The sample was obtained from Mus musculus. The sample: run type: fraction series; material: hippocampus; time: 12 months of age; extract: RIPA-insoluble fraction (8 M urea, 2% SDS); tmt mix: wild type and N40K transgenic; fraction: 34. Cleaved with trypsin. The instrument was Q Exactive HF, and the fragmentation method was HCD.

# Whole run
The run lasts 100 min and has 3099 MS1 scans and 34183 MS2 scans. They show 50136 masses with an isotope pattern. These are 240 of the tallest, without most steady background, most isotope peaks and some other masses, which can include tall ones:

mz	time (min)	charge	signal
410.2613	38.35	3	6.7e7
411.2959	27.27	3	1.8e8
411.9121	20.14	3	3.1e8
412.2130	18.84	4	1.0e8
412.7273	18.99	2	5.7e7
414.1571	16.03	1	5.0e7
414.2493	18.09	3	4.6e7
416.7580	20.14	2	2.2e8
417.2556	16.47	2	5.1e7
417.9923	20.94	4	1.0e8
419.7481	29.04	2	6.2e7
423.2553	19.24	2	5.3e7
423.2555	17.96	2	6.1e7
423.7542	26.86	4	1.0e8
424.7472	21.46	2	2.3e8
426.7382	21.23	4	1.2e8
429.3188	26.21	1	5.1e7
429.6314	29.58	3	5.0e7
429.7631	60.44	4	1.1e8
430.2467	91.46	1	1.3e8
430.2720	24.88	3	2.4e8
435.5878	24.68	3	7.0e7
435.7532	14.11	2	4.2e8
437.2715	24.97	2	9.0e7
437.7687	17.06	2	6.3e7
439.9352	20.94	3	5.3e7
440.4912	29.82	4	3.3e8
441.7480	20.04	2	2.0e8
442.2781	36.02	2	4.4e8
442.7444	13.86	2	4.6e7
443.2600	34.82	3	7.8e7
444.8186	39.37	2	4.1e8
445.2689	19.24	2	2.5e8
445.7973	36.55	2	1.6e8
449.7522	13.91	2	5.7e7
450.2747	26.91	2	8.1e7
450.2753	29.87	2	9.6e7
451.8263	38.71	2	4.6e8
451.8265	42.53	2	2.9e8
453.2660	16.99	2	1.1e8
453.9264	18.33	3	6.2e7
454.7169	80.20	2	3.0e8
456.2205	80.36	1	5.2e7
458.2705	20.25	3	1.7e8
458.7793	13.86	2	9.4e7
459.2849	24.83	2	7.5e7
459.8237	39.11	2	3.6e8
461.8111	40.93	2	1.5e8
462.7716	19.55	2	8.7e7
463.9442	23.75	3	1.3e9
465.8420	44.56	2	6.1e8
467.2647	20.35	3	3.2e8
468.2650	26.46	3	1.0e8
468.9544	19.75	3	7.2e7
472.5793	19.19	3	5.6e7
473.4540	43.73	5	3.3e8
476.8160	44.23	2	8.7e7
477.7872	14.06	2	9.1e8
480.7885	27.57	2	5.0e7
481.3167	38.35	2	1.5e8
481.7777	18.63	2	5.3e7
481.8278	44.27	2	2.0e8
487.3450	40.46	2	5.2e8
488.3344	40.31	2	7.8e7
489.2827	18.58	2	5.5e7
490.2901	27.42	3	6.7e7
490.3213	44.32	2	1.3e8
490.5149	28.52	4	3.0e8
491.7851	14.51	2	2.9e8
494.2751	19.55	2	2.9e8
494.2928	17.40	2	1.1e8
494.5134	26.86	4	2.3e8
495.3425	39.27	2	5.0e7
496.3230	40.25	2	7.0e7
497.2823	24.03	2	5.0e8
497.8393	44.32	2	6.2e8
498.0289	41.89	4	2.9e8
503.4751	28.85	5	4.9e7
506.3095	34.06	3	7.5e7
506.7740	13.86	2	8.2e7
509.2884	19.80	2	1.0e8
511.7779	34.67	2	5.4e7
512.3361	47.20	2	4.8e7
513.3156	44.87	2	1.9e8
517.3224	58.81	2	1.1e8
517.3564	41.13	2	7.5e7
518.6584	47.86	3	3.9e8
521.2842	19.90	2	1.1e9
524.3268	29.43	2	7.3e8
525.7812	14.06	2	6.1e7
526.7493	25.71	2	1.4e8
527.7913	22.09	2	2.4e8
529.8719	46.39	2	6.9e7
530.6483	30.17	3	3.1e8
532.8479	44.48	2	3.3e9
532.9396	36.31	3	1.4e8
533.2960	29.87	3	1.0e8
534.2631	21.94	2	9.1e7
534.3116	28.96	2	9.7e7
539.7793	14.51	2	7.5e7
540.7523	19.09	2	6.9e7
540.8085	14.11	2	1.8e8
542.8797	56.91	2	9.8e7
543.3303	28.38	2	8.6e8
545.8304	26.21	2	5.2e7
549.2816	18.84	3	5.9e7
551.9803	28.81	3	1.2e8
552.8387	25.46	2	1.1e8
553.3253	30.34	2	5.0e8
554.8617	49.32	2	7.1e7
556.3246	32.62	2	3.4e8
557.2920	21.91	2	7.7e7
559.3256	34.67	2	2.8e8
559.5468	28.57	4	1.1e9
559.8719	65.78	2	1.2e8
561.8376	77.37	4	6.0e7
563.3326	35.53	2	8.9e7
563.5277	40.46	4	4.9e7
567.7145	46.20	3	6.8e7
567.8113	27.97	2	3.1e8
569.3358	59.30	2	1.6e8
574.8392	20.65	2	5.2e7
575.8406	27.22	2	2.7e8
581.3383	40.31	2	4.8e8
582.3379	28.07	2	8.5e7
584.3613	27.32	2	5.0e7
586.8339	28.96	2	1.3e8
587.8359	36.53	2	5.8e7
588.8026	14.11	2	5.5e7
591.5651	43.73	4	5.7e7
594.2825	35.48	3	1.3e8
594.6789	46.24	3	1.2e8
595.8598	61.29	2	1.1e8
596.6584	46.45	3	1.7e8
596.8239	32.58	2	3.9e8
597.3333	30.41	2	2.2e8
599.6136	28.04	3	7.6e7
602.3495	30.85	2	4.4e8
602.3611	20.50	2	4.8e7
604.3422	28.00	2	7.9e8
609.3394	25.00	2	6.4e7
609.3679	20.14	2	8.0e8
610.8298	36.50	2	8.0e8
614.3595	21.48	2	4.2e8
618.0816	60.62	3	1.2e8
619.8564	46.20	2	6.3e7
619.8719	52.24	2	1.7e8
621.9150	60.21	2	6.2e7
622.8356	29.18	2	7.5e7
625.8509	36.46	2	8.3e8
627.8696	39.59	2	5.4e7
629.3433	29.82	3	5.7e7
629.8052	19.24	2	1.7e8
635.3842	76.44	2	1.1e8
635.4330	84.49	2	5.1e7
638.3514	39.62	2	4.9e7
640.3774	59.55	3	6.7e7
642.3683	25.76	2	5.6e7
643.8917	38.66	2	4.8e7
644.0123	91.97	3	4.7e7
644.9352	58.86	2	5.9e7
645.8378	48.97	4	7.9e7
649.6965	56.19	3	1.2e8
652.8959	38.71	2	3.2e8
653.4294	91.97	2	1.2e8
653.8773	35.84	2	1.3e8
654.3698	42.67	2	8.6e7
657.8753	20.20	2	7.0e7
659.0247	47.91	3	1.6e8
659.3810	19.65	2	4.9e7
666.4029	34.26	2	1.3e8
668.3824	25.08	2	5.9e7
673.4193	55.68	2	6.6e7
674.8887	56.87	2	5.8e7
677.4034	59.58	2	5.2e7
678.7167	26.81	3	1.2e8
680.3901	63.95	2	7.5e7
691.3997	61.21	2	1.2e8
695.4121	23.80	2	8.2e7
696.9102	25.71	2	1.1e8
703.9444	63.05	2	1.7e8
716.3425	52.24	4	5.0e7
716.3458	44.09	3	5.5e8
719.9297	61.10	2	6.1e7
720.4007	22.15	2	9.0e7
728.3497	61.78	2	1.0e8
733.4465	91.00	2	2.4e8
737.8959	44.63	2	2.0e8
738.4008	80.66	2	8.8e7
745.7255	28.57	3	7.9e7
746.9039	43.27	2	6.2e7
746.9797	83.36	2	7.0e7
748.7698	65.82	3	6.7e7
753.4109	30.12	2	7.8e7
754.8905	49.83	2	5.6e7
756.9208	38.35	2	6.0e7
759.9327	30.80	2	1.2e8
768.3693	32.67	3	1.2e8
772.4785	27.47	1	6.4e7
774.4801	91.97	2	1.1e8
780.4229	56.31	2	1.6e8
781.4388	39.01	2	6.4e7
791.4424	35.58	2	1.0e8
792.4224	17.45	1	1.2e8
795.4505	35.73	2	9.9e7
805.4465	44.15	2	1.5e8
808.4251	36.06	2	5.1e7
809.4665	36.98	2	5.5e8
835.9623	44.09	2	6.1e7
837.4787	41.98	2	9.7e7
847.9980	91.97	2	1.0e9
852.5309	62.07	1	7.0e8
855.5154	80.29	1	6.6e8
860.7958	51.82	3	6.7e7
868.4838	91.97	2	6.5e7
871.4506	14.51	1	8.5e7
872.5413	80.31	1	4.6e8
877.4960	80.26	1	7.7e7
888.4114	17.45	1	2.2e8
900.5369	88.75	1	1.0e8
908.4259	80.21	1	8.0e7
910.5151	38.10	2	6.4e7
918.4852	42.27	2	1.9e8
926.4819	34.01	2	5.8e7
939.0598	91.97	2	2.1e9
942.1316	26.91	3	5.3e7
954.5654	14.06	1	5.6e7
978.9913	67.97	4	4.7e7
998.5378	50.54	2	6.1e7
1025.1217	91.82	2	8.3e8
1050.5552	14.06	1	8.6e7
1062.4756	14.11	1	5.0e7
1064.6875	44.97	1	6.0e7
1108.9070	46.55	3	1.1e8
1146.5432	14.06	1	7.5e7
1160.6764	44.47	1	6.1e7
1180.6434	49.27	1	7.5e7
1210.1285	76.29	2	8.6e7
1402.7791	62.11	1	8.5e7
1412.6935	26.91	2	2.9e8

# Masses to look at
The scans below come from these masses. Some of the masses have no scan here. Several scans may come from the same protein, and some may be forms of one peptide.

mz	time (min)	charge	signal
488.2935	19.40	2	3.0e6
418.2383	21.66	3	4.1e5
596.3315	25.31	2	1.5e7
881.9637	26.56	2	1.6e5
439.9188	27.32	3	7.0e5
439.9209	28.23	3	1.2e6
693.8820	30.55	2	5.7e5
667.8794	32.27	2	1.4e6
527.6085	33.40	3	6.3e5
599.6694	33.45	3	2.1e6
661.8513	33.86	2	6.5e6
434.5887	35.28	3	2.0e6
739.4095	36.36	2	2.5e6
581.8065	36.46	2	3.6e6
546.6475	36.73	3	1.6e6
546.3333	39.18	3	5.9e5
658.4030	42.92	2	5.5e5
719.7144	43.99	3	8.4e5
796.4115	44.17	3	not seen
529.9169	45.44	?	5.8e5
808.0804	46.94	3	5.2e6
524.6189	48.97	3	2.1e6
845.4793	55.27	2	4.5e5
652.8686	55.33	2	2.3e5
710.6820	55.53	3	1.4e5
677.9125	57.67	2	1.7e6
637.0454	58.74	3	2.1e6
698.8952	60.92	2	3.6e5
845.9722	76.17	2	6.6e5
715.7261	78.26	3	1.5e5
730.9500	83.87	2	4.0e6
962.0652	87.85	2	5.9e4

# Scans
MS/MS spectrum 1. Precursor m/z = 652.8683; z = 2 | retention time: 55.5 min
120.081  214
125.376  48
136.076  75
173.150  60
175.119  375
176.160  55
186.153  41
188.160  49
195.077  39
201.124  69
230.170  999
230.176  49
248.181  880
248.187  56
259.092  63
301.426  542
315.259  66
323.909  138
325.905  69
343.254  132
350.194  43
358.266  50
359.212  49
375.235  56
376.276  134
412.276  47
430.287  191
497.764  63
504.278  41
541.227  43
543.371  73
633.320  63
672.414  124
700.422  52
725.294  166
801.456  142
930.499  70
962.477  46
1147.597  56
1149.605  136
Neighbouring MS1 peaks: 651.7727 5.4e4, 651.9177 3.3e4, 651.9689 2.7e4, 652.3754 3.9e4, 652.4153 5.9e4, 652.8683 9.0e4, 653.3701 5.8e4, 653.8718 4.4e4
Assigned peaks: 175.12 is y1, 375.24 is y3, 504.28 is y4, 633.32 is y5, 962.48 is y8, 343.25 is b1, 430.29 is b2, 543.37 is b3, 672.41 is b4, 801.46 is b5, 930.50 is b6, 412.28 is b2-H2O, 315.26 is a1, 230.17 is tag ion
Leading candidate: (tmt)-LSLEEELSR (prob. 99%)

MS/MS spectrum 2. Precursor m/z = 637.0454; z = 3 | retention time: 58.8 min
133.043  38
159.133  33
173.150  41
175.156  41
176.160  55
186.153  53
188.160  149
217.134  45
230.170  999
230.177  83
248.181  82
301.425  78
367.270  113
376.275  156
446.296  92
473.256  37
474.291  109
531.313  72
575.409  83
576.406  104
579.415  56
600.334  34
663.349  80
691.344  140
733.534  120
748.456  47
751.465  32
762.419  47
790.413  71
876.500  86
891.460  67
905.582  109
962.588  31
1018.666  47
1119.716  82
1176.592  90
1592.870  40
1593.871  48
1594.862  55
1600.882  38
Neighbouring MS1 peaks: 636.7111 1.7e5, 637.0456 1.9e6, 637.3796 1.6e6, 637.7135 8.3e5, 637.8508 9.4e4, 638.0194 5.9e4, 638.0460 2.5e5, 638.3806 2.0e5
Assigned peaks: 376.28 is y1, 733.53 is y2, 367.27 is y2²⁺, 905.58 is y4, 1018.67 is y5, 1119.72 is y6, 474.29 is b2, 531.31 is b3, 691.34 is b4, 790.41 is b5, 891.46 is b6, 1176.59 is b9, 446.30 is a2, 663.35 is a4, 762.42 is a5, 133.04 is C(cam) immonium, 230.17 is tag ion
Leading candidate: (tmt)-PFGC(cam)VTLGDK(tmt)K(tmt) (prob. 99%)

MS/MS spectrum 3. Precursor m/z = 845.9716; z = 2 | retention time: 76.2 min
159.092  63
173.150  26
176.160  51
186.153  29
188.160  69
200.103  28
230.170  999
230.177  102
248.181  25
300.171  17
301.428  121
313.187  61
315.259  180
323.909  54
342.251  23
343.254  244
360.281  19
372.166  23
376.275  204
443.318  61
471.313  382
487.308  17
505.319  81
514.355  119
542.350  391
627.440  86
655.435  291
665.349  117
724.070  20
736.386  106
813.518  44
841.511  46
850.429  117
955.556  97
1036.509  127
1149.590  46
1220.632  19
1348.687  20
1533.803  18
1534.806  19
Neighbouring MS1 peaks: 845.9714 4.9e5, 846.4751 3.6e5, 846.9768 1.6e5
Assigned peaks: 376.28 is y1, 505.32 is y2, 665.35 is y3, 736.39 is y4, 850.43 is y5, 1036.51 is y6, 1149.59 is y7, 1220.63 is y8, 1348.69 is y9, 343.25 is b1, 471.31 is b2, 542.35 is b3, 655.44 is b4, 841.51 is b5, 955.56 is b6, 487.31 is y2-H2O, 315.26 is a1, 443.32 is a2, 514.36 is a3, 627.44 is a4, 813.52 is a5, 200.10 is internal QA, 300.17 is internal LW, 313.19 is internal QAL, 372.17 is internal WNA, 159.09 is W immonium, 230.17 is tag ion
Leading candidate: (tmt)-LQALWNAC(cam)EK(tmt) (prob. 99%)

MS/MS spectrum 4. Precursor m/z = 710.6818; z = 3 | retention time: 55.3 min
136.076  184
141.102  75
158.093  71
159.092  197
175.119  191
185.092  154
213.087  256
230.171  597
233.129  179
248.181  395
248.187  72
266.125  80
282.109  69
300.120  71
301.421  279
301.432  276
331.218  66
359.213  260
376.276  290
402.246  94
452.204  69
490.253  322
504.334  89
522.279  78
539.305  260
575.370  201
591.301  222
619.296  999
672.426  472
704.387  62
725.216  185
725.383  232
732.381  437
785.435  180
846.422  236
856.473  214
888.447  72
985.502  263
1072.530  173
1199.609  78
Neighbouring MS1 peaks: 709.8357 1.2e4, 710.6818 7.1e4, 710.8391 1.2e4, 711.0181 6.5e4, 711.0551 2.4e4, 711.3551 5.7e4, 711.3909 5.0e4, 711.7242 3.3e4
Assigned peaks: 175.12 is y1, 402.25 is y3, 539.31 is y4, 725.38 is y5, 888.45 is y6, 985.50 is y7, 1072.53 is y8, 359.21 is b1, 490.25 is b2, 619.30 is b3, 732.38 is b4, 846.42 is b5, 158.09 is y1-NH3, 522.28 is y4-NH3, 331.22 is a1, 591.30 is a3, 704.39 is a4, 185.09 is internal SP, 213.09 is internal PD, 266.13 is internal HQ, 282.11 is internal PDS-H2O, 300.12 is internal PDS, 452.20 is internal WHQ, 136.08 is Y immonium, 159.09 is W immonium, 230.17 is tag ion
Leading candidate: (tmt)-EMELNPDSPYWHQVR (prob. 99%)

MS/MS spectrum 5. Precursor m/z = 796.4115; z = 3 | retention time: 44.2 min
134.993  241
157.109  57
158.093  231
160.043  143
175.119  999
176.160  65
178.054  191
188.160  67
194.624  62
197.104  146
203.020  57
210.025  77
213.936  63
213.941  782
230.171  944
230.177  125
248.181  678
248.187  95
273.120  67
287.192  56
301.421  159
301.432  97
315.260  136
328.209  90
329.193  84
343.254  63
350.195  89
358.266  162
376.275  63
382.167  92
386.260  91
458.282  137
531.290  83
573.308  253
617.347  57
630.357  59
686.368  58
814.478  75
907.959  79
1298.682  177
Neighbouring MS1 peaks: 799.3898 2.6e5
Assigned peaks: 175.12 is y1, 531.29 is y5, 630.36 is y6, 814.48 is y8, 1298.68 is y12, 907.96 is y17²⁺, 343.25 is b1, 458.28 is b2, 573.31 is b3, 157.11 is y1-H2O, 158.09 is y1-NH3, 273.12 is y2-NH3, 315.26 is a1, 230.17 is tag ion
Leading candidate: (tmt)-IDDGTSDRPYSHALVAGIDR (prob. 90%)

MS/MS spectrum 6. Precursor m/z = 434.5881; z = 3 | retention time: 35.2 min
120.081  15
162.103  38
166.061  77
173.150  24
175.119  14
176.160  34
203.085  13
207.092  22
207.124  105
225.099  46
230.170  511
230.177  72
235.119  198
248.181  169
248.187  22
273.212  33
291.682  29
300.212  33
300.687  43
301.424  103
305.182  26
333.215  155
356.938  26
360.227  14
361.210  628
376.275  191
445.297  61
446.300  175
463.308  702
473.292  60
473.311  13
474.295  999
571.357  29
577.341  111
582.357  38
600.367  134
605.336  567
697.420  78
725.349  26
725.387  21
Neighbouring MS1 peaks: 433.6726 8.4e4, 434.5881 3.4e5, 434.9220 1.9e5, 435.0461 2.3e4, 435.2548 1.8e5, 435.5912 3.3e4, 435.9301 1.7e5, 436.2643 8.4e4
Assigned peaks: 376.28 is y1, 463.31 is y2, 600.37 is y3, 300.69 is y3²⁺, 697.42 is y4, 361.21 is b1, 474.30 is b2, 605.34 is b3, 445.30 is y2-H2O, 582.36 is y3-H2O, 291.68 is y3-H2O²⁺, 333.22 is a1, 446.30 is a2, 577.34 is a3, 207.12 is internal PH-CO, 225.10 is internal HS, 235.12 is internal PH, 230.17 is tag ion
Leading candidate: (tmt)-MLMPHSK(tmt) (prob. 99%)

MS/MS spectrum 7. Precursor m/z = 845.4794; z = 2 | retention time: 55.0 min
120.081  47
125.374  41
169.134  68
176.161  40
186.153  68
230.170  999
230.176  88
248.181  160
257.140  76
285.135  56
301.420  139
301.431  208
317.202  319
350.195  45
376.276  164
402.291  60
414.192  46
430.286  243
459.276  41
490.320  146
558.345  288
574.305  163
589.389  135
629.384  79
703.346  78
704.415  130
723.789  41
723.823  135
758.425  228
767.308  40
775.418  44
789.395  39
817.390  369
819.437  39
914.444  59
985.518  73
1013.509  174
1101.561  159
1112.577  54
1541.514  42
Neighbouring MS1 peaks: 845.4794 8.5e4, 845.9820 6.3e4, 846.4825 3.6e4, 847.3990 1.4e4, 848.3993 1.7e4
Assigned peaks: 376.28 is y1, 490.32 is y2, 589.39 is y3, 704.42 is y4, 819.44 is y5, 317.20 is b1, 430.29 is b2, 558.35 is b3, 629.38 is b4, 758.43 is b5, 1101.56 is b8, 402.29 is a2, 230.17 is tag ion
Leading candidate: (tmt)-SLQAELDDVNK(tmt) (prob. 99%)

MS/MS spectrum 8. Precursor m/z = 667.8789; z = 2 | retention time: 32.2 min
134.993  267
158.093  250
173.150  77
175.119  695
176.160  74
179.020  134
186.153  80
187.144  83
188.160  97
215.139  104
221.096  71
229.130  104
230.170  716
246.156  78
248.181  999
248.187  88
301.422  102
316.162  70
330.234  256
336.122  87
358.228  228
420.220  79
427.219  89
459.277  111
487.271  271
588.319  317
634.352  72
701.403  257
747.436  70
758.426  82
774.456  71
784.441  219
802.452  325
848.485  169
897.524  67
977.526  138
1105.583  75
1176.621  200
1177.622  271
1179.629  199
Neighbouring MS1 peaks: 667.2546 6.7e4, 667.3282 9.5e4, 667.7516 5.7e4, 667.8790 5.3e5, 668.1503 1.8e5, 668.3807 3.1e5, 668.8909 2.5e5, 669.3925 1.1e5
Assigned peaks: 175.12 is y1, 246.16 is y2, 420.22 is y4, 634.35 is y6, 747.44 is y7, 848.49 is y8, 977.53 is y9, 358.23 is b1, 487.27 is b2, 588.32 is b3, 701.40 is b4, 802.45 is b5, 158.09 is y1-NH3, 229.13 is y2-NH3, 316.16 is y3-NH3, 784.44 is b5-H2O, 897.52 is b6-H2O, 330.23 is a1, 459.28 is a2, 774.46 is a5, 187.14 is internal TL-CO, 215.14 is internal TL, 230.17 is tag ion
Leading candidate: (tmt)-QETLTISSAR (prob. 99%)

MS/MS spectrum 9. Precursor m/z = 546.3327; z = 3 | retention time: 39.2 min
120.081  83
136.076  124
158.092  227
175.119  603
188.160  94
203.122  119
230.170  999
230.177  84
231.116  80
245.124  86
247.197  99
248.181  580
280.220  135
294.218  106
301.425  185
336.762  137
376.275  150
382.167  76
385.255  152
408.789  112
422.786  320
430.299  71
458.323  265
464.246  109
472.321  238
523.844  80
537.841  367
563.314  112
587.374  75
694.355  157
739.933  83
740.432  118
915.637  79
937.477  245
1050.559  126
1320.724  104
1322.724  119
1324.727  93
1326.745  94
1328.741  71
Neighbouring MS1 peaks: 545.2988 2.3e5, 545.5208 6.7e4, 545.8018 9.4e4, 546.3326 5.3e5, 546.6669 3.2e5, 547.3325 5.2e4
Assigned peaks: 175.12 is y1, 464.25 is y4, 563.31 is y5, 694.36 is y6, 937.48 is y9, 1050.56 is y10, 294.22 is b1²⁺, 422.79 is b4²⁺, 472.32 is b5²⁺, 537.84 is b6²⁺, 587.37 is b7²⁺, 158.09 is y1-NH3, 245.12 is y2-NH3, 230.17 is tag ion
Leading candidate: (tmt)-K(tmt)IGSVMVTTSR (prob. 99%)

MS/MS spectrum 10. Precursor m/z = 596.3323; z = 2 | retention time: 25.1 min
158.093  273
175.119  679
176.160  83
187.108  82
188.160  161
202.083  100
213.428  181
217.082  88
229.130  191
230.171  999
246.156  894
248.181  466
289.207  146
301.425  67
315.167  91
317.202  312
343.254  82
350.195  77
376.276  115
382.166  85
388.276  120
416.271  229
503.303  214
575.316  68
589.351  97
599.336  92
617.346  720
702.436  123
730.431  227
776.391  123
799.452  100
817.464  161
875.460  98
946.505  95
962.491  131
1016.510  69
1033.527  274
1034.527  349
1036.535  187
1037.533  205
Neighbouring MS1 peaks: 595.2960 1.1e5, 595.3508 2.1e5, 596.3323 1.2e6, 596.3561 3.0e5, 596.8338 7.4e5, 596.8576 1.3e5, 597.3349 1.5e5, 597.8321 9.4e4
Assigned peaks: 175.12 is y1, 246.16 is y2, 575.32 is y5, 776.39 is y7, 875.46 is y8, 317.20 is b1, 416.27 is b2, 503.30 is b3, 617.35 is b4, 730.43 is b5, 817.46 is b6, 946.51 is b7, 158.09 is y1-NH3, 229.13 is y2-NH3, 599.34 is b4-H2O, 799.45 is b6-H2O, 289.21 is a1, 388.28 is a2, 589.35 is a4, 702.44 is a5, 187.11 is internal VS, 202.08 is internal SN, 217.08 is internal SE, 315.17 is internal SNL, 230.17 is tag ion
Leading candidate: (tmt)-SVSNLSEAR (prob. 99%)

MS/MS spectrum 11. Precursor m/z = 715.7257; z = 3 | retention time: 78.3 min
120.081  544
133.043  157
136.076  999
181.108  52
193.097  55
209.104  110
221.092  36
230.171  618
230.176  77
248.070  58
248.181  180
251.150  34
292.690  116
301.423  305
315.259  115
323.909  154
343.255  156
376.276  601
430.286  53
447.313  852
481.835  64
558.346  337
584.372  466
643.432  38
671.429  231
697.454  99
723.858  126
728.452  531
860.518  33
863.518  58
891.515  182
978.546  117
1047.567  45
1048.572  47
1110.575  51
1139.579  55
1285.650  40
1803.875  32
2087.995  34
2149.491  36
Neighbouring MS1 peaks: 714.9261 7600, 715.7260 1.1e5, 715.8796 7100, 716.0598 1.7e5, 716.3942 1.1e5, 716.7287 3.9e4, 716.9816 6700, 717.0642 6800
Assigned peaks: 376.28 is y1, 447.31 is y2, 584.37 is y3, 292.69 is y3²⁺, 697.45 is y4, 860.52 is y5, 343.26 is b1, 430.29 is b2, 558.35 is b3, 671.43 is b4, 728.45 is b5, 891.52 is b6, 978.55 is b7, 1285.65 is b9, 315.26 is a1, 643.43 is a4, 863.52 is a6, 181.11 is internal HA-CO, 193.10 is internal GY-CO, 209.10 is internal HA, 221.09 is internal GY, 248.07 is internal SC(cam), 251.15 is internal IH, 120.08 is F immonium, 133.04 is C(cam) immonium, 136.08 is Y immonium, 230.17 is tag ion
Leading candidate: (tmt)-ISQLGYSC(cam)FYIHAK(tmt) (prob. 99%)

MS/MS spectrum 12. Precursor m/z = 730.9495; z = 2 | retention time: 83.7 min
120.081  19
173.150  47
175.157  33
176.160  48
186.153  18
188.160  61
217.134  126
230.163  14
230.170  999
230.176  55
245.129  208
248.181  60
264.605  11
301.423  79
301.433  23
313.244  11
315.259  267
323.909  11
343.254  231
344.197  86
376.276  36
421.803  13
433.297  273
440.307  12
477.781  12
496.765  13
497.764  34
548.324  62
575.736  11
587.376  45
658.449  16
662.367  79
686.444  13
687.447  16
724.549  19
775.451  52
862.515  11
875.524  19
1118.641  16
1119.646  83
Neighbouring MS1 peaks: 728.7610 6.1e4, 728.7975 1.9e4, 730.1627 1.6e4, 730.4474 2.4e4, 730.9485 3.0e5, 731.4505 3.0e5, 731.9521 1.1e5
Assigned peaks: 376.28 is y1, 433.30 is y2, 548.32 is y3, 662.37 is y4, 775.45 is y5, 1118.64 is y8, 343.25 is b1, 440.31 is b2, 587.38 is b3, 686.44 is b4, 315.26 is a1, 658.45 is a4, 344.20 is internal PFV, 120.08 is F immonium, 230.17 is tag ion
Leading candidate: (tmt)-LPFVINDGK(tmt) (prob. 99%)

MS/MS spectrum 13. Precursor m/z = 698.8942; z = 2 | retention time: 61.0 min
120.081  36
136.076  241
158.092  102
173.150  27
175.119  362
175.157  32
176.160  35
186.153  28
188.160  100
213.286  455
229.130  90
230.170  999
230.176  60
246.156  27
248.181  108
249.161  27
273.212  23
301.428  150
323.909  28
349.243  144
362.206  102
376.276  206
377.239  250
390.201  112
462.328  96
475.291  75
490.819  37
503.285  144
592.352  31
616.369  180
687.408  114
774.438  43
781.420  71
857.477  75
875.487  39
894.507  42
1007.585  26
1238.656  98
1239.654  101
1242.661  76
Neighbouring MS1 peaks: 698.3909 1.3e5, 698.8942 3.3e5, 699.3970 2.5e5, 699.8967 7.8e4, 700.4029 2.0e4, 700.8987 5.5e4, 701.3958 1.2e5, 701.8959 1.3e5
Assigned peaks: 175.12 is y1, 246.16 is y2, 781.42 is y7, 894.51 is y8, 1007.59 is y9, 390.20 is b1, 503.29 is b2, 616.37 is b3, 687.41 is b4, 774.44 is b5, 875.49 is b6, 158.09 is y1-NH3, 229.13 is y2-NH3, 857.48 is b6-H2O, 362.21 is a1, 475.29 is a2, 136.08 is Y immonium, 230.17 is tag ion
Leading candidate: (tmt)-C(cam)LLASTYLAR (prob. 99%)

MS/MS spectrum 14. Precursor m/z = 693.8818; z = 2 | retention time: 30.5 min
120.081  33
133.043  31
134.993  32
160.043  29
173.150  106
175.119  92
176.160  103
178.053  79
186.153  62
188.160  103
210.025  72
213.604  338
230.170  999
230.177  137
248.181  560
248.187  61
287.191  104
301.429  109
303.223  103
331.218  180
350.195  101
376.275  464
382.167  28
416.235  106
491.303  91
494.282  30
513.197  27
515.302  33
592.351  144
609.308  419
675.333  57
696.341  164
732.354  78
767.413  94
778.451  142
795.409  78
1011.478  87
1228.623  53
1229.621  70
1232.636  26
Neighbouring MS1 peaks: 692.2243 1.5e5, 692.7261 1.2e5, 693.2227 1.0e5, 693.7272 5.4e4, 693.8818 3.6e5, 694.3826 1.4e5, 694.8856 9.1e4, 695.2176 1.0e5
Assigned peaks: 376.28 is y1, 491.30 is y2, 592.35 is y3, 778.45 is y5, 331.22 is b1, 494.28 is b2, 609.31 is b3, 696.34 is b4, 795.41 is b5, 1011.48 is b7, 303.22 is a1, 767.41 is a5, 230.17 is tag ion
Leading candidate: (tmt)-TYDSVTDK(tmt) (prob. 99%)

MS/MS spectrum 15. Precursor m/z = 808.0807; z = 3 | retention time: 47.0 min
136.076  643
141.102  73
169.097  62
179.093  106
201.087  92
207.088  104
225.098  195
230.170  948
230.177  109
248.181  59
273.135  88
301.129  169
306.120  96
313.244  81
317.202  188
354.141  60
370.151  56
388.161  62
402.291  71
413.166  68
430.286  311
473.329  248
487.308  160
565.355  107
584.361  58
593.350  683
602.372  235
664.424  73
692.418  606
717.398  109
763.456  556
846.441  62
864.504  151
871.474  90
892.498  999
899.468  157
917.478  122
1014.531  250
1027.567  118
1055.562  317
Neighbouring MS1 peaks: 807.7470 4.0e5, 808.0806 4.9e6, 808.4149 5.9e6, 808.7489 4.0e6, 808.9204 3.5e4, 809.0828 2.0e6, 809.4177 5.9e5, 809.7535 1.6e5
Assigned peaks: 473.33 is y2, 602.37 is y3, 717.40 is y4, 846.44 is y5, 917.48 is y6, 1014.53 is y7, 317.20 is b1, 430.29 is b2, 593.35 is b3, 692.42 is b4, 763.46 is b5, 892.50 is b6, 1055.56 is b7, 584.36 is y3-H2O, 899.47 is y6-H2O, 402.29 is a2, 565.36 is a3, 664.42 is a4, 864.50 is a6, 1027.57 is a7, 141.10 is internal PA-CO, 169.10 is internal PA, 201.09 is internal AE, 207.09 is internal HS-H2O, 225.10 is internal HS, 273.14 is internal YH-CO, 301.13 is internal YH, 354.14 is internal HSE, 370.15 is internal YHS-H2O, 388.16 is internal YHS, 413.17 is internal PAED, 487.31 is internal EK(tmt), 136.08 is Y immonium, 230.17 is tag ion
Leading candidate: (tmt)-SLYVAEYHSEPAEDEK(tmt)P (prob. 99%)

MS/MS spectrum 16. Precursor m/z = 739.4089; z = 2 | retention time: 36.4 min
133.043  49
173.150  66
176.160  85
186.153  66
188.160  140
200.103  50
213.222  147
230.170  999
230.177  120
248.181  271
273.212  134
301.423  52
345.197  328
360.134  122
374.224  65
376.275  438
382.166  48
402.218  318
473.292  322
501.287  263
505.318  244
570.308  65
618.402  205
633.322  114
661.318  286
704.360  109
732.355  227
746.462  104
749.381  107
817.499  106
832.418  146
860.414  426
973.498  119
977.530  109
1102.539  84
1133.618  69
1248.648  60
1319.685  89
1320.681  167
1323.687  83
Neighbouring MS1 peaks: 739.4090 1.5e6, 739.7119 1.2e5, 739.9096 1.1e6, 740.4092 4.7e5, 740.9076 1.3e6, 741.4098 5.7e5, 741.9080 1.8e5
Assigned peaks: 376.28 is y1, 505.32 is y2, 618.40 is y3, 746.46 is y4, 817.50 is y5, 977.53 is y6, 1133.62 is y8, 345.20 is b1, 402.22 is b2, 501.29 is b3, 661.32 is b4, 732.36 is b5, 860.41 is b6, 973.50 is b7, 1102.54 is b8, 374.22 is a2, 473.29 is a3, 633.32 is a4, 704.36 is a5, 832.42 is a6, 200.10 is internal AQ, 360.13 is internal C(cam)AQ, 133.04 is C(cam) immonium, 230.17 is tag ion
Leading candidate: (tmt)-DGVC(cam)AQIEK(tmt) (prob. 99%)

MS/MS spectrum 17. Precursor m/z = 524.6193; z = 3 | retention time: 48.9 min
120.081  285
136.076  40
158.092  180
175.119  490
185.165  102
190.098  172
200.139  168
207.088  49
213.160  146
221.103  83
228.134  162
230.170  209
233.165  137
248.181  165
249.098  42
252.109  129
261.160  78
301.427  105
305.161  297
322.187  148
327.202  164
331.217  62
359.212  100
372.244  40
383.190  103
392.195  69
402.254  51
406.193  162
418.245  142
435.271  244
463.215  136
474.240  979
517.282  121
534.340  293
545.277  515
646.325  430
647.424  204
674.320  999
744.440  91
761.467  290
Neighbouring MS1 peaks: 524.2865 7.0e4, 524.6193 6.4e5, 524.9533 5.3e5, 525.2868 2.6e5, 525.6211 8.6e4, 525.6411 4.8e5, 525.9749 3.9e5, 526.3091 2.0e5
Assigned peaks: 175.12 is y1, 322.19 is y2, 435.27 is y3, 534.34 is y4, 647.42 is y5, 761.47 is y6, 359.21 is b1, 474.24 is b2, 545.28 is b3, 674.32 is b4, 406.19 is b5²⁺, 463.22 is b6²⁺, 158.09 is y1-NH3, 305.16 is y2-NH3, 418.25 is y3-NH3, 744.44 is y6-NH3, 331.22 is a1, 517.28 is a3, 646.33 is a4, 185.17 is internal LV-CO, 200.14 is internal NL-CO, 213.16 is internal LV, 228.13 is internal NL, 233.17 is internal LF-CO, 252.11 is internal HN, 261.16 is internal LF, 327.20 is internal NLV, 120.08 is F immonium, 230.17 is tag ion
Leading candidate: (tmt)-EDAEHNLVLFR (prob. 99%)

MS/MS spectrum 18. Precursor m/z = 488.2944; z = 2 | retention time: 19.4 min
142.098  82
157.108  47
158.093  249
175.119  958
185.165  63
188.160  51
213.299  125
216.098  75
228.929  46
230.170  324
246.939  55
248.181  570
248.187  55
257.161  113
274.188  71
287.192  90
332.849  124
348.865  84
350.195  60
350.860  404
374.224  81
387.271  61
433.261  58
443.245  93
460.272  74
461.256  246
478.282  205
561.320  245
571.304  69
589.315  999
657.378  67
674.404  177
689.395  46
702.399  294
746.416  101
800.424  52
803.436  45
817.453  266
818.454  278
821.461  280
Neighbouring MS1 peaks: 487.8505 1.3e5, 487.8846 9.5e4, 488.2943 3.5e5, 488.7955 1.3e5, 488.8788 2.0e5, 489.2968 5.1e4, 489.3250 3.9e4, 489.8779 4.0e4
Assigned peaks: 175.12 is y1, 274.19 is y2, 387.27 is y3, 689.40 is y6, 287.19 is b1, 374.22 is b2, 461.26 is b3, 589.32 is b4, 702.40 is b5, 157.11 is y1-H2O, 158.09 is y1-NH3, 257.16 is y2-NH3, 443.25 is b3-H2O, 571.30 is b4-H2O, 433.26 is a3, 561.32 is a4, 674.40 is a5, 216.10 is internal SQ, 230.17 is tag ion
Leading candidate: (tmt)-GSSQLVR (prob. 99%)

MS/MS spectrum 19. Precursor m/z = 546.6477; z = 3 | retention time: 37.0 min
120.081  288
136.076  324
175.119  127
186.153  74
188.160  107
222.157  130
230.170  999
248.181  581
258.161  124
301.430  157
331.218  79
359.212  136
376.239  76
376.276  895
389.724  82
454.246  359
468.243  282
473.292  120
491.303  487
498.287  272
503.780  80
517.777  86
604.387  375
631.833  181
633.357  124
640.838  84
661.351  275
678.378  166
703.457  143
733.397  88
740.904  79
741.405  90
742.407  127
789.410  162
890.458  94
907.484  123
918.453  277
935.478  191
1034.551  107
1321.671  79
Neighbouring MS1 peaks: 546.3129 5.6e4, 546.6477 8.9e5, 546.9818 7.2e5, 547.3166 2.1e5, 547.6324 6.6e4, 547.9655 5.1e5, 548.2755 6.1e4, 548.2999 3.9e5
Assigned peaks: 376.28 is y1, 491.30 is y2, 604.39 is y3, 703.46 is y4, 359.21 is b1, 258.16 is b2²⁺, 678.38 is b3, 935.48 is b5, 468.24 is b5²⁺, 1034.55 is b6, 517.78 is b6²⁺, 631.83 is b8²⁺, 473.29 is y2-H2O, 498.29 is b2-NH3, 661.35 is b3-NH3, 789.41 is b4-NH3, 918.45 is b5-NH3, 331.22 is a1, 907.48 is a5, 136.08 is Y immonium, 230.17 is tag ion
Leading candidate: (tmt)-ERYQEVLDK(tmt) (prob. 99%)

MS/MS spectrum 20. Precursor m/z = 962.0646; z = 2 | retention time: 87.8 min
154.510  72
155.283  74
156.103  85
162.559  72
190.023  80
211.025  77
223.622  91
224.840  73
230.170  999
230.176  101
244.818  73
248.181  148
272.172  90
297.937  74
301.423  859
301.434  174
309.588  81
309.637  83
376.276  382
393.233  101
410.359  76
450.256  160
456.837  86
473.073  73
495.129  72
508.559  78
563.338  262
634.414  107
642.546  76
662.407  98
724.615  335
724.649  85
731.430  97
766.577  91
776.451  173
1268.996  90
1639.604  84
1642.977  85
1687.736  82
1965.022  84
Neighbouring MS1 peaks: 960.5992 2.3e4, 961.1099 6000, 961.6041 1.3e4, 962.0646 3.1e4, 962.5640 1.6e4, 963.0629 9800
Assigned peaks: 376.28 is y1, 393.23 is b1, 450.26 is b2, 563.34 is b3, 662.41 is b4, 776.45 is b5, 634.41 is a4, 230.17 is tag ion
Leading candidate: (tmt)-YGLVNISC(cam)GQLLK(tmt) (prob. 85%)

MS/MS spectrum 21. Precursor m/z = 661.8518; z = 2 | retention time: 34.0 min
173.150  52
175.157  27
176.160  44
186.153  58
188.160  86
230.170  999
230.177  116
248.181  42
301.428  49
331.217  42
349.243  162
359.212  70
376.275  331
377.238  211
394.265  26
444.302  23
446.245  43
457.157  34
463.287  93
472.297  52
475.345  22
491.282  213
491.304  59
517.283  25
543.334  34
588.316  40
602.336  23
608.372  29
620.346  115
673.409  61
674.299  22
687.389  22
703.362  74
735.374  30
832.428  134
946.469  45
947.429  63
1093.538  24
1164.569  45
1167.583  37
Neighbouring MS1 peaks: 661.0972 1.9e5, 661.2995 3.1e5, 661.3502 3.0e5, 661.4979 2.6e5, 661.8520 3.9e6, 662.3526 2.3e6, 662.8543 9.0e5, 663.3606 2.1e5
Assigned peaks: 376.28 is y1, 491.30 is y2, 620.35 is y3, 735.37 is y4, 832.43 is y5, 946.47 is y6, 377.24 is b1, 491.28 is b2, 703.36 is b4, 947.43 is b6, 602.34 is y3-H2O, 349.24 is a1, 463.29 is a2, 457.16 is internal PDED, 230.17 is tag ion
Leading candidate: (tmt)-FNPDEDK(tmt) (prob. 99%)

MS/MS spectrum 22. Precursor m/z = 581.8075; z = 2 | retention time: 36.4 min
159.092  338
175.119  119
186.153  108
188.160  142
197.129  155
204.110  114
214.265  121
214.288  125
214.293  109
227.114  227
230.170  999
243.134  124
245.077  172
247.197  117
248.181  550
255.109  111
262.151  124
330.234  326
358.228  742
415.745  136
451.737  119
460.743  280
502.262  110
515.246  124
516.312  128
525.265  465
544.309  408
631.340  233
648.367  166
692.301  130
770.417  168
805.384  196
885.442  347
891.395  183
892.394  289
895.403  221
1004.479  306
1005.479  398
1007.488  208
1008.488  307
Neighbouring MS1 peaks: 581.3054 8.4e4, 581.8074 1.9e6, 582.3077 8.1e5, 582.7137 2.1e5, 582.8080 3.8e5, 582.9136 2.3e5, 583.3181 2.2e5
Assigned peaks: 805.38 is y6, 358.23 is b1, 544.31 is b2, 631.34 is b3, 451.74 is b5²⁺, 243.13 is y2-H2O, 515.25 is y4-NH3, 770.42 is b4-NH3, 885.44 is b5-NH3, 330.23 is a1, 516.31 is a2, 159.09 is W immonium, 230.17 is tag ion
Leading candidate: (tmt)-QWSRDEL (prob. 90%)

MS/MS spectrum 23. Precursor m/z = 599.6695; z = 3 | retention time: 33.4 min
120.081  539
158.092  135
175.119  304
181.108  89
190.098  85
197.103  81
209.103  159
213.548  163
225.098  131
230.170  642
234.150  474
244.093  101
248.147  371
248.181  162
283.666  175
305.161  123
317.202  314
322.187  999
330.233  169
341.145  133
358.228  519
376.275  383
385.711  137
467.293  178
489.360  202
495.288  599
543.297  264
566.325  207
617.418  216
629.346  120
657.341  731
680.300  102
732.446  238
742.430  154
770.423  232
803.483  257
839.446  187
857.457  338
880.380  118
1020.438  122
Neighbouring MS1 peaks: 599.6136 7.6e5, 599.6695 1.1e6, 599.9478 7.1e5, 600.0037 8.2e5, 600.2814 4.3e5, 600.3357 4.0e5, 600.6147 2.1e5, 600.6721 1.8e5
Assigned peaks: 376.28 is y1, 489.36 is y2, 617.42 is y3, 732.45 is y4, 803.48 is y5, 317.20 is b1, 543.30 is b3, 657.34 is b4, 770.42 is b5, 857.46 is b6, 839.45 is b6-H2O, 629.35 is a4, 742.43 is a5, 341.15 is internal PEN, 230.17 is tag ion
Leading candidate: (tmt)-SPENISHADQLK(tmt) (prob. 99%)

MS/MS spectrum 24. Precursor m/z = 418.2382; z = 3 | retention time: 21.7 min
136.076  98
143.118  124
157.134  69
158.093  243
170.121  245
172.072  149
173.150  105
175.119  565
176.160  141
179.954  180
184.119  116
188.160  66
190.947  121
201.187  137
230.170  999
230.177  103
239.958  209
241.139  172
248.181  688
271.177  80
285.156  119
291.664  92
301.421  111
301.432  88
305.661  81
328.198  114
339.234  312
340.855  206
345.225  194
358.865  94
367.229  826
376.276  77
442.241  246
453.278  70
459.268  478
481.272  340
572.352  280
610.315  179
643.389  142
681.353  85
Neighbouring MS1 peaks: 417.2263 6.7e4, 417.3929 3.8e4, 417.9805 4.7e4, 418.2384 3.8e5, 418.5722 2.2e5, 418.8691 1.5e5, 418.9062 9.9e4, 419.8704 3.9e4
Assigned peaks: 175.12 is y1, 345.23 is y3, 459.27 is y4, 572.35 is y5, 643.39 is y6, 367.23 is b1, 184.12 is b1²⁺, 481.27 is b2, 241.14 is b2²⁺, 610.32 is b3, 305.66 is b3²⁺, 681.35 is b4, 158.09 is y1-NH3, 271.18 is y2-NH3, 328.20 is y3-NH3, 442.24 is y4-NH3, 339.23 is a1, 453.28 is a2, 172.07 is internal NG, 285.16 is internal LNG, 230.17 is tag ion
Leading candidate: (tmt)-HNEALNGLR (prob. 99%)

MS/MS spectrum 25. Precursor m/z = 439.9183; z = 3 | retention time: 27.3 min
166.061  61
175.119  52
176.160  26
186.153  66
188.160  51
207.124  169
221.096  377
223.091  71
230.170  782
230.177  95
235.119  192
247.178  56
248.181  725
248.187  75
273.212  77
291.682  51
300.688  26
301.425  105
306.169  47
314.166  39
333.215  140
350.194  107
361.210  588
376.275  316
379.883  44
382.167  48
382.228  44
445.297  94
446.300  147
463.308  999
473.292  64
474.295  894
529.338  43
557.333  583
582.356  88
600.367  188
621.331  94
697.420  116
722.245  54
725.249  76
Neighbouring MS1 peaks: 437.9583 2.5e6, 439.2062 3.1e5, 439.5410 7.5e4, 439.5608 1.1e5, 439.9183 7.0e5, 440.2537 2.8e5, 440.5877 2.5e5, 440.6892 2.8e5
Compared with scan 6, the neutral mass is about 15.99 Da heavier. Shared peaks include scan 6's b1, b2, y1, y2, y3, y3²⁺ and y4. Moved by the same mass: scan 6's b3 to 621.33.
Assigned peaks: 376.28 is y1, 463.31 is y2, 600.37 is y3, 300.69 is y3²⁺, 697.42 is y4, 361.21 is b1, 474.30 is b2, 621.33 is b3, 445.30 is y2-H2O, 582.36 is y3-H2O, 291.68 is y3-H2O²⁺, 557.33 is b3-CH4SO, 333.22 is a1, 446.30 is a2, 207.12 is internal PH-CO, 235.12 is internal PH, 230.17 is tag ion
Leading candidate: (tmt)-MLM(ox)PHSK(tmt) (prob. 99%)

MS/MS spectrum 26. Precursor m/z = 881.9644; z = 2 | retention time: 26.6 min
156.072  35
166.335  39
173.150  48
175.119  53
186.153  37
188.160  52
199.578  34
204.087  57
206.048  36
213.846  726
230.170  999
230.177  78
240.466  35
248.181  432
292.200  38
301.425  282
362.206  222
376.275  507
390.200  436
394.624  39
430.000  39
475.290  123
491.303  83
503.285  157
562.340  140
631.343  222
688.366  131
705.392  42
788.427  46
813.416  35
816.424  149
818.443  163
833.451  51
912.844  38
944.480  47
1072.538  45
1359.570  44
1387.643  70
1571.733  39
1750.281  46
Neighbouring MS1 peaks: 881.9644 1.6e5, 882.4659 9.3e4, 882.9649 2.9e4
Assigned peaks: 376.28 is y1, 491.30 is y2, 562.34 is y3, 390.20 is b1, 503.29 is b2, 631.34 is b3, 688.37 is b4, 816.42 is b5, 944.48 is b6, 1072.54 is b8, 1387.64 is b11, 362.21 is a1, 475.29 is a2, 788.43 is a5, 230.17 is tag ion
Leading candidate: (tmt)-C(cam)LQGQQGAEADK(tmt) (prob. 99%)

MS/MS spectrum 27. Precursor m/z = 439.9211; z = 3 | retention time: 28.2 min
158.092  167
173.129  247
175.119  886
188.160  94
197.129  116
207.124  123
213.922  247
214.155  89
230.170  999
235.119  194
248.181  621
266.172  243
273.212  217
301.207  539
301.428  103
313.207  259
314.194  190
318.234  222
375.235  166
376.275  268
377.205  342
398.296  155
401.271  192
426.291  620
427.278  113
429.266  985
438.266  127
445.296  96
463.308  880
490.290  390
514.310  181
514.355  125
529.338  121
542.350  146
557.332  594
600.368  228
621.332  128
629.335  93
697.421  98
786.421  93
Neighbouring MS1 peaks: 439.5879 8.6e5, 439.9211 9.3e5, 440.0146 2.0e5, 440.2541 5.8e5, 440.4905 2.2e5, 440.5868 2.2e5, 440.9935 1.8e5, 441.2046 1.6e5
The same precursor as scan 25. A modification may sit on another residue here, which would move the fragments between the two sites. Shared peaks include that scan's b3, y1, y2, y3 and y4.
Assigned peaks: 376.28 is y1, 463.31 is y2, 600.37 is y3, 697.42 is y4, 377.21 is b1, 490.29 is b2, 621.33 is b3, 445.30 is y2-H2O, 426.29 is b2-CH4SO, 557.33 is b3-CH4SO, 230.17 is tag ion
Leading candidate: (tmt)-M(ox)LMPHSK(tmt) (prob. 95%)

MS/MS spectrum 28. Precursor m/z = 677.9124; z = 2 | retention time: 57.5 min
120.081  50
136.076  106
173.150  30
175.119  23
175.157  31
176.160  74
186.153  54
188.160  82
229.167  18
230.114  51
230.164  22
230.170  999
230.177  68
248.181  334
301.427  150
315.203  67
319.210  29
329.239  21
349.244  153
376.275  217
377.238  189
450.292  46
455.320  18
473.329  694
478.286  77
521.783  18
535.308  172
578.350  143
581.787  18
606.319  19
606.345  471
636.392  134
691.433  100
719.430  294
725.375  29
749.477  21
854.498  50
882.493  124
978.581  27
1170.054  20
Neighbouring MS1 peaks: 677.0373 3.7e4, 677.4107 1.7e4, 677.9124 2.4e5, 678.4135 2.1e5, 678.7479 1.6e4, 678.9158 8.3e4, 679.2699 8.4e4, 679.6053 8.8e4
Assigned peaks: 376.28 is y1, 473.33 is y2, 636.39 is y3, 749.48 is y4, 978.58 is y7, 377.24 is b1, 478.29 is b2, 535.31 is b3, 606.35 is b4, 719.43 is b5, 882.49 is b6, 455.32 is y2-H2O, 349.24 is a1, 450.29 is a2, 578.35 is a4, 691.43 is a5, 854.50 is a6, 230.11 is internal TGA, 120.08 is F immonium, 136.08 is Y immonium, 230.17 is tag ion
Leading candidate: (tmt)-FTGALYPK(tmt) (prob. 99%)

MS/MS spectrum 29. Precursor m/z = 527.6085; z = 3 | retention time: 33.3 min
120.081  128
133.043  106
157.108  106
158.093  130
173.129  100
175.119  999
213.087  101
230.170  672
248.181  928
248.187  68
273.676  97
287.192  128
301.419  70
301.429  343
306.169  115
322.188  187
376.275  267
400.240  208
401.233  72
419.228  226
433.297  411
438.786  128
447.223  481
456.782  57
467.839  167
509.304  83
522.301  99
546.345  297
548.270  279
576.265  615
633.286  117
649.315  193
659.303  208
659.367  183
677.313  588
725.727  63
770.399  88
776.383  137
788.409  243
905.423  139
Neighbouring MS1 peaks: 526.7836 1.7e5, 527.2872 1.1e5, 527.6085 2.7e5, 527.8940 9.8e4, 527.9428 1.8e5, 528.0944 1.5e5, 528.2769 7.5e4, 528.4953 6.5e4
Assigned peaks: 175.12 is y1, 287.19 is b1, 447.22 is b2, 576.27 is b3, 677.31 is b4, 776.38 is b5, 905.42 is b6, 157.11 is y1-H2O, 158.09 is y1-NH3, 659.37 is y5-NH3, 788.41 is y6-NH3, 659.30 is b4-H2O, 419.23 is a2, 548.27 is a3, 649.32 is a4, 133.04 is C(cam) immonium, 230.17 is tag ion
Leading candidate: (tmt)-GC(cam)ETVEMTLRR (prob. 99%)

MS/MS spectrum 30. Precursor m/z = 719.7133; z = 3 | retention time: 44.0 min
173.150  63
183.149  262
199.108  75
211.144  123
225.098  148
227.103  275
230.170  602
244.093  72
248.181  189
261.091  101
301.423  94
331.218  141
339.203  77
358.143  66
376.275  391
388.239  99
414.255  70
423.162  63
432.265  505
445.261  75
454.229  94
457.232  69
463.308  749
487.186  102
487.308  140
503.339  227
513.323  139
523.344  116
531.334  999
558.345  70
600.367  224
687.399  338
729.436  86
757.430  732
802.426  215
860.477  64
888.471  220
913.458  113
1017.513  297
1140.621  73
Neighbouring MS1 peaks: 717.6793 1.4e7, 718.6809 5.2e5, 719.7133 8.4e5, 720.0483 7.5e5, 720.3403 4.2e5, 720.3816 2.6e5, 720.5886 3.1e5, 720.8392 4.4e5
Assigned peaks: 376.28 is y1, 463.31 is y2, 600.37 is y3, 687.40 is y4, 802.43 is y5, 1140.62 is y8, 331.22 is b1, 432.27 is b2, 531.33 is b3, 757.43 is b5, 888.47 is b6, 1017.51 is b7, 913.46 is y6-NH3, 457.23 is y6-NH3²⁺, 414.26 is b2-H2O, 513.32 is b3-H2O, 503.34 is a3, 729.44 is a5, 860.48 is a6, 183.15 is internal PL-CO, 199.11 is internal PE-CO, 211.14 is internal PL, 225.10 is internal SH, 227.10 is internal PE, 244.09 is internal QD, 261.09 is internal EM, 339.20 is internal PLQ, 358.14 is internal PEM, 454.23 is internal PLQD, 487.19 is internal PEME, 230.17 is tag ion
Leading candidate: (tmt)-TTVPEMEPLQDSHSK(tmt) (prob. 99%)

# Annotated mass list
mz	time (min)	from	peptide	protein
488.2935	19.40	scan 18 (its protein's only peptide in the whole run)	(tmt)-GSSQLVR	Aldh18a1 (rests on one peptide)
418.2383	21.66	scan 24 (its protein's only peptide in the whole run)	(tmt)-HNEALNGLR	Nr1d1 (rests on one peptide)
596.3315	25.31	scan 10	(tmt)-SVSNLSEAR	Cdkl5
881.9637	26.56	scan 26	(tmt)-C(cam)LQGQQGAEADK(tmt)	Arhgap44
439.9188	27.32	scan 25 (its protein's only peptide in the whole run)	(tmt)-MLM(ox)PHSK(tmt)	Brix1 (rests on one peptide)
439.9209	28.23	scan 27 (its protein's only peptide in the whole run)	(tmt)-M(ox)LMPHSK(tmt)	Brix1 (rests on one peptide)
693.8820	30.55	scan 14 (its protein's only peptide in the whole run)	(tmt)-TYDSVTDK(tmt)	Usp34 (rests on one peptide)
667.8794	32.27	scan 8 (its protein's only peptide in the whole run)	(tmt)-QETLTISSAR	Kit (rests on one peptide)
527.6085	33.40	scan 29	(tmt)-GC(cam)ETVEMTLRR	Sipa1l2
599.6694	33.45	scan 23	(tmt)-SPENISHADQLK(tmt)	Cdkl5
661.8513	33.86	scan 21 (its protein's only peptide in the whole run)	(tmt)-FNPDEDK(tmt)	Cdc40 (rests on one peptide)
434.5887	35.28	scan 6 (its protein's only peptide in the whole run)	(tmt)-MLMPHSK(tmt)	Brix1 (rests on one peptide)
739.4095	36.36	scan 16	(tmt)-DGVC(cam)AQIEK(tmt)	Camkv
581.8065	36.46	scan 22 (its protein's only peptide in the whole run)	(tmt)-QWSRDEL	Pcmt1 (rests on one peptide)
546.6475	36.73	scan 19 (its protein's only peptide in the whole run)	(tmt)-ERYQEVLDK(tmt)	Rnf214 (rests on one peptide)
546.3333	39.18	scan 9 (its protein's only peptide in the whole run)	(tmt)-K(tmt)IGSVMVTTSR	Avl9 (rests on one peptide)
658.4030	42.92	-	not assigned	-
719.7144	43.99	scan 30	(tmt)-TTVPEMEPLQDSHSK(tmt)	Prph
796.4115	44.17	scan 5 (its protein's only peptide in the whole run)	(tmt)-IDDGTSDRPYSHALVAGIDR	Rpl27 (rests on one peptide)
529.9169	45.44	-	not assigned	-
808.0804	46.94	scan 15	(tmt)-SLYVAEYHSEPAEDEK(tmt)P	Ddx6
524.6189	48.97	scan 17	(tmt)-EDAEHNLVLFR	Prph
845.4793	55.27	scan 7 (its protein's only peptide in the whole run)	(tmt)-SLQAELDDVNK(tmt)	Ocln (rests on one peptide)
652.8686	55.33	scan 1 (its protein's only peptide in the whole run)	(tmt)-LSLEEELSR	Lrrc45 (rests on one peptide)
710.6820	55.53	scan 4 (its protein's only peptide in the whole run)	(tmt)-EMELNPDSPYWHQVR	Plbd2 (rests on one peptide)
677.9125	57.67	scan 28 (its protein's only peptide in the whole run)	(tmt)-FTGALYPK(tmt)	Dpp10 (rests on one peptide)
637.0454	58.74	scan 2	(tmt)-PFGC(cam)VTLGDK(tmt)K(tmt)	Camkv
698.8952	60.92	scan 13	(tmt)-C(cam)LLASTYLAR	Usp24
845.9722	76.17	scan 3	(tmt)-LQALWNAC(cam)EK(tmt)	Arhgap44
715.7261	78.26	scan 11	(tmt)-ISQLGYSC(cam)FYIHAK(tmt)	Ddx6
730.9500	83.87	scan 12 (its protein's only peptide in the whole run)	(tmt)-LPFVINDGK(tmt)	Nptx1 (rests on one peptide)
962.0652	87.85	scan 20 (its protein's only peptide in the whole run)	(tmt)-YGLVNISC(cam)GQLLK(tmt)	Ak8 (rests on one peptide)

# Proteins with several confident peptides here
- Scans 2 and 16: 2 peptides of CaM kinase-like vesicle-associated protein (Camkv, Q3UHL1). These scans cover residues 2-12 and 298-306 of its 512 residues.
- Scans 3 and 26: 2 peptides of Rho GTPase-activating protein 44 (Arhgap44, Q5SSM3). These scans cover residues 53-64 and 360-369 of its 814 residues.
- Scans 10 and 23: 2 peptides of Cyclin-dependent kinase-like 5 (Cdkl5, Q3UTQ8). These scans cover residues 497-505 and 761-772 of its 938 residues.
- Scans 11 and 15: 2 peptides of Probable ATP-dependent RNA helicase DDX6 (Ddx6, P54823). These scans cover residues 354-367 and 467-483 of its 483 residues.
- Scans 17 and 30: 2 peptides of Peripherin (Prph, P15331). These scans cover residues 195-205 and 425-439 of its 475 residues.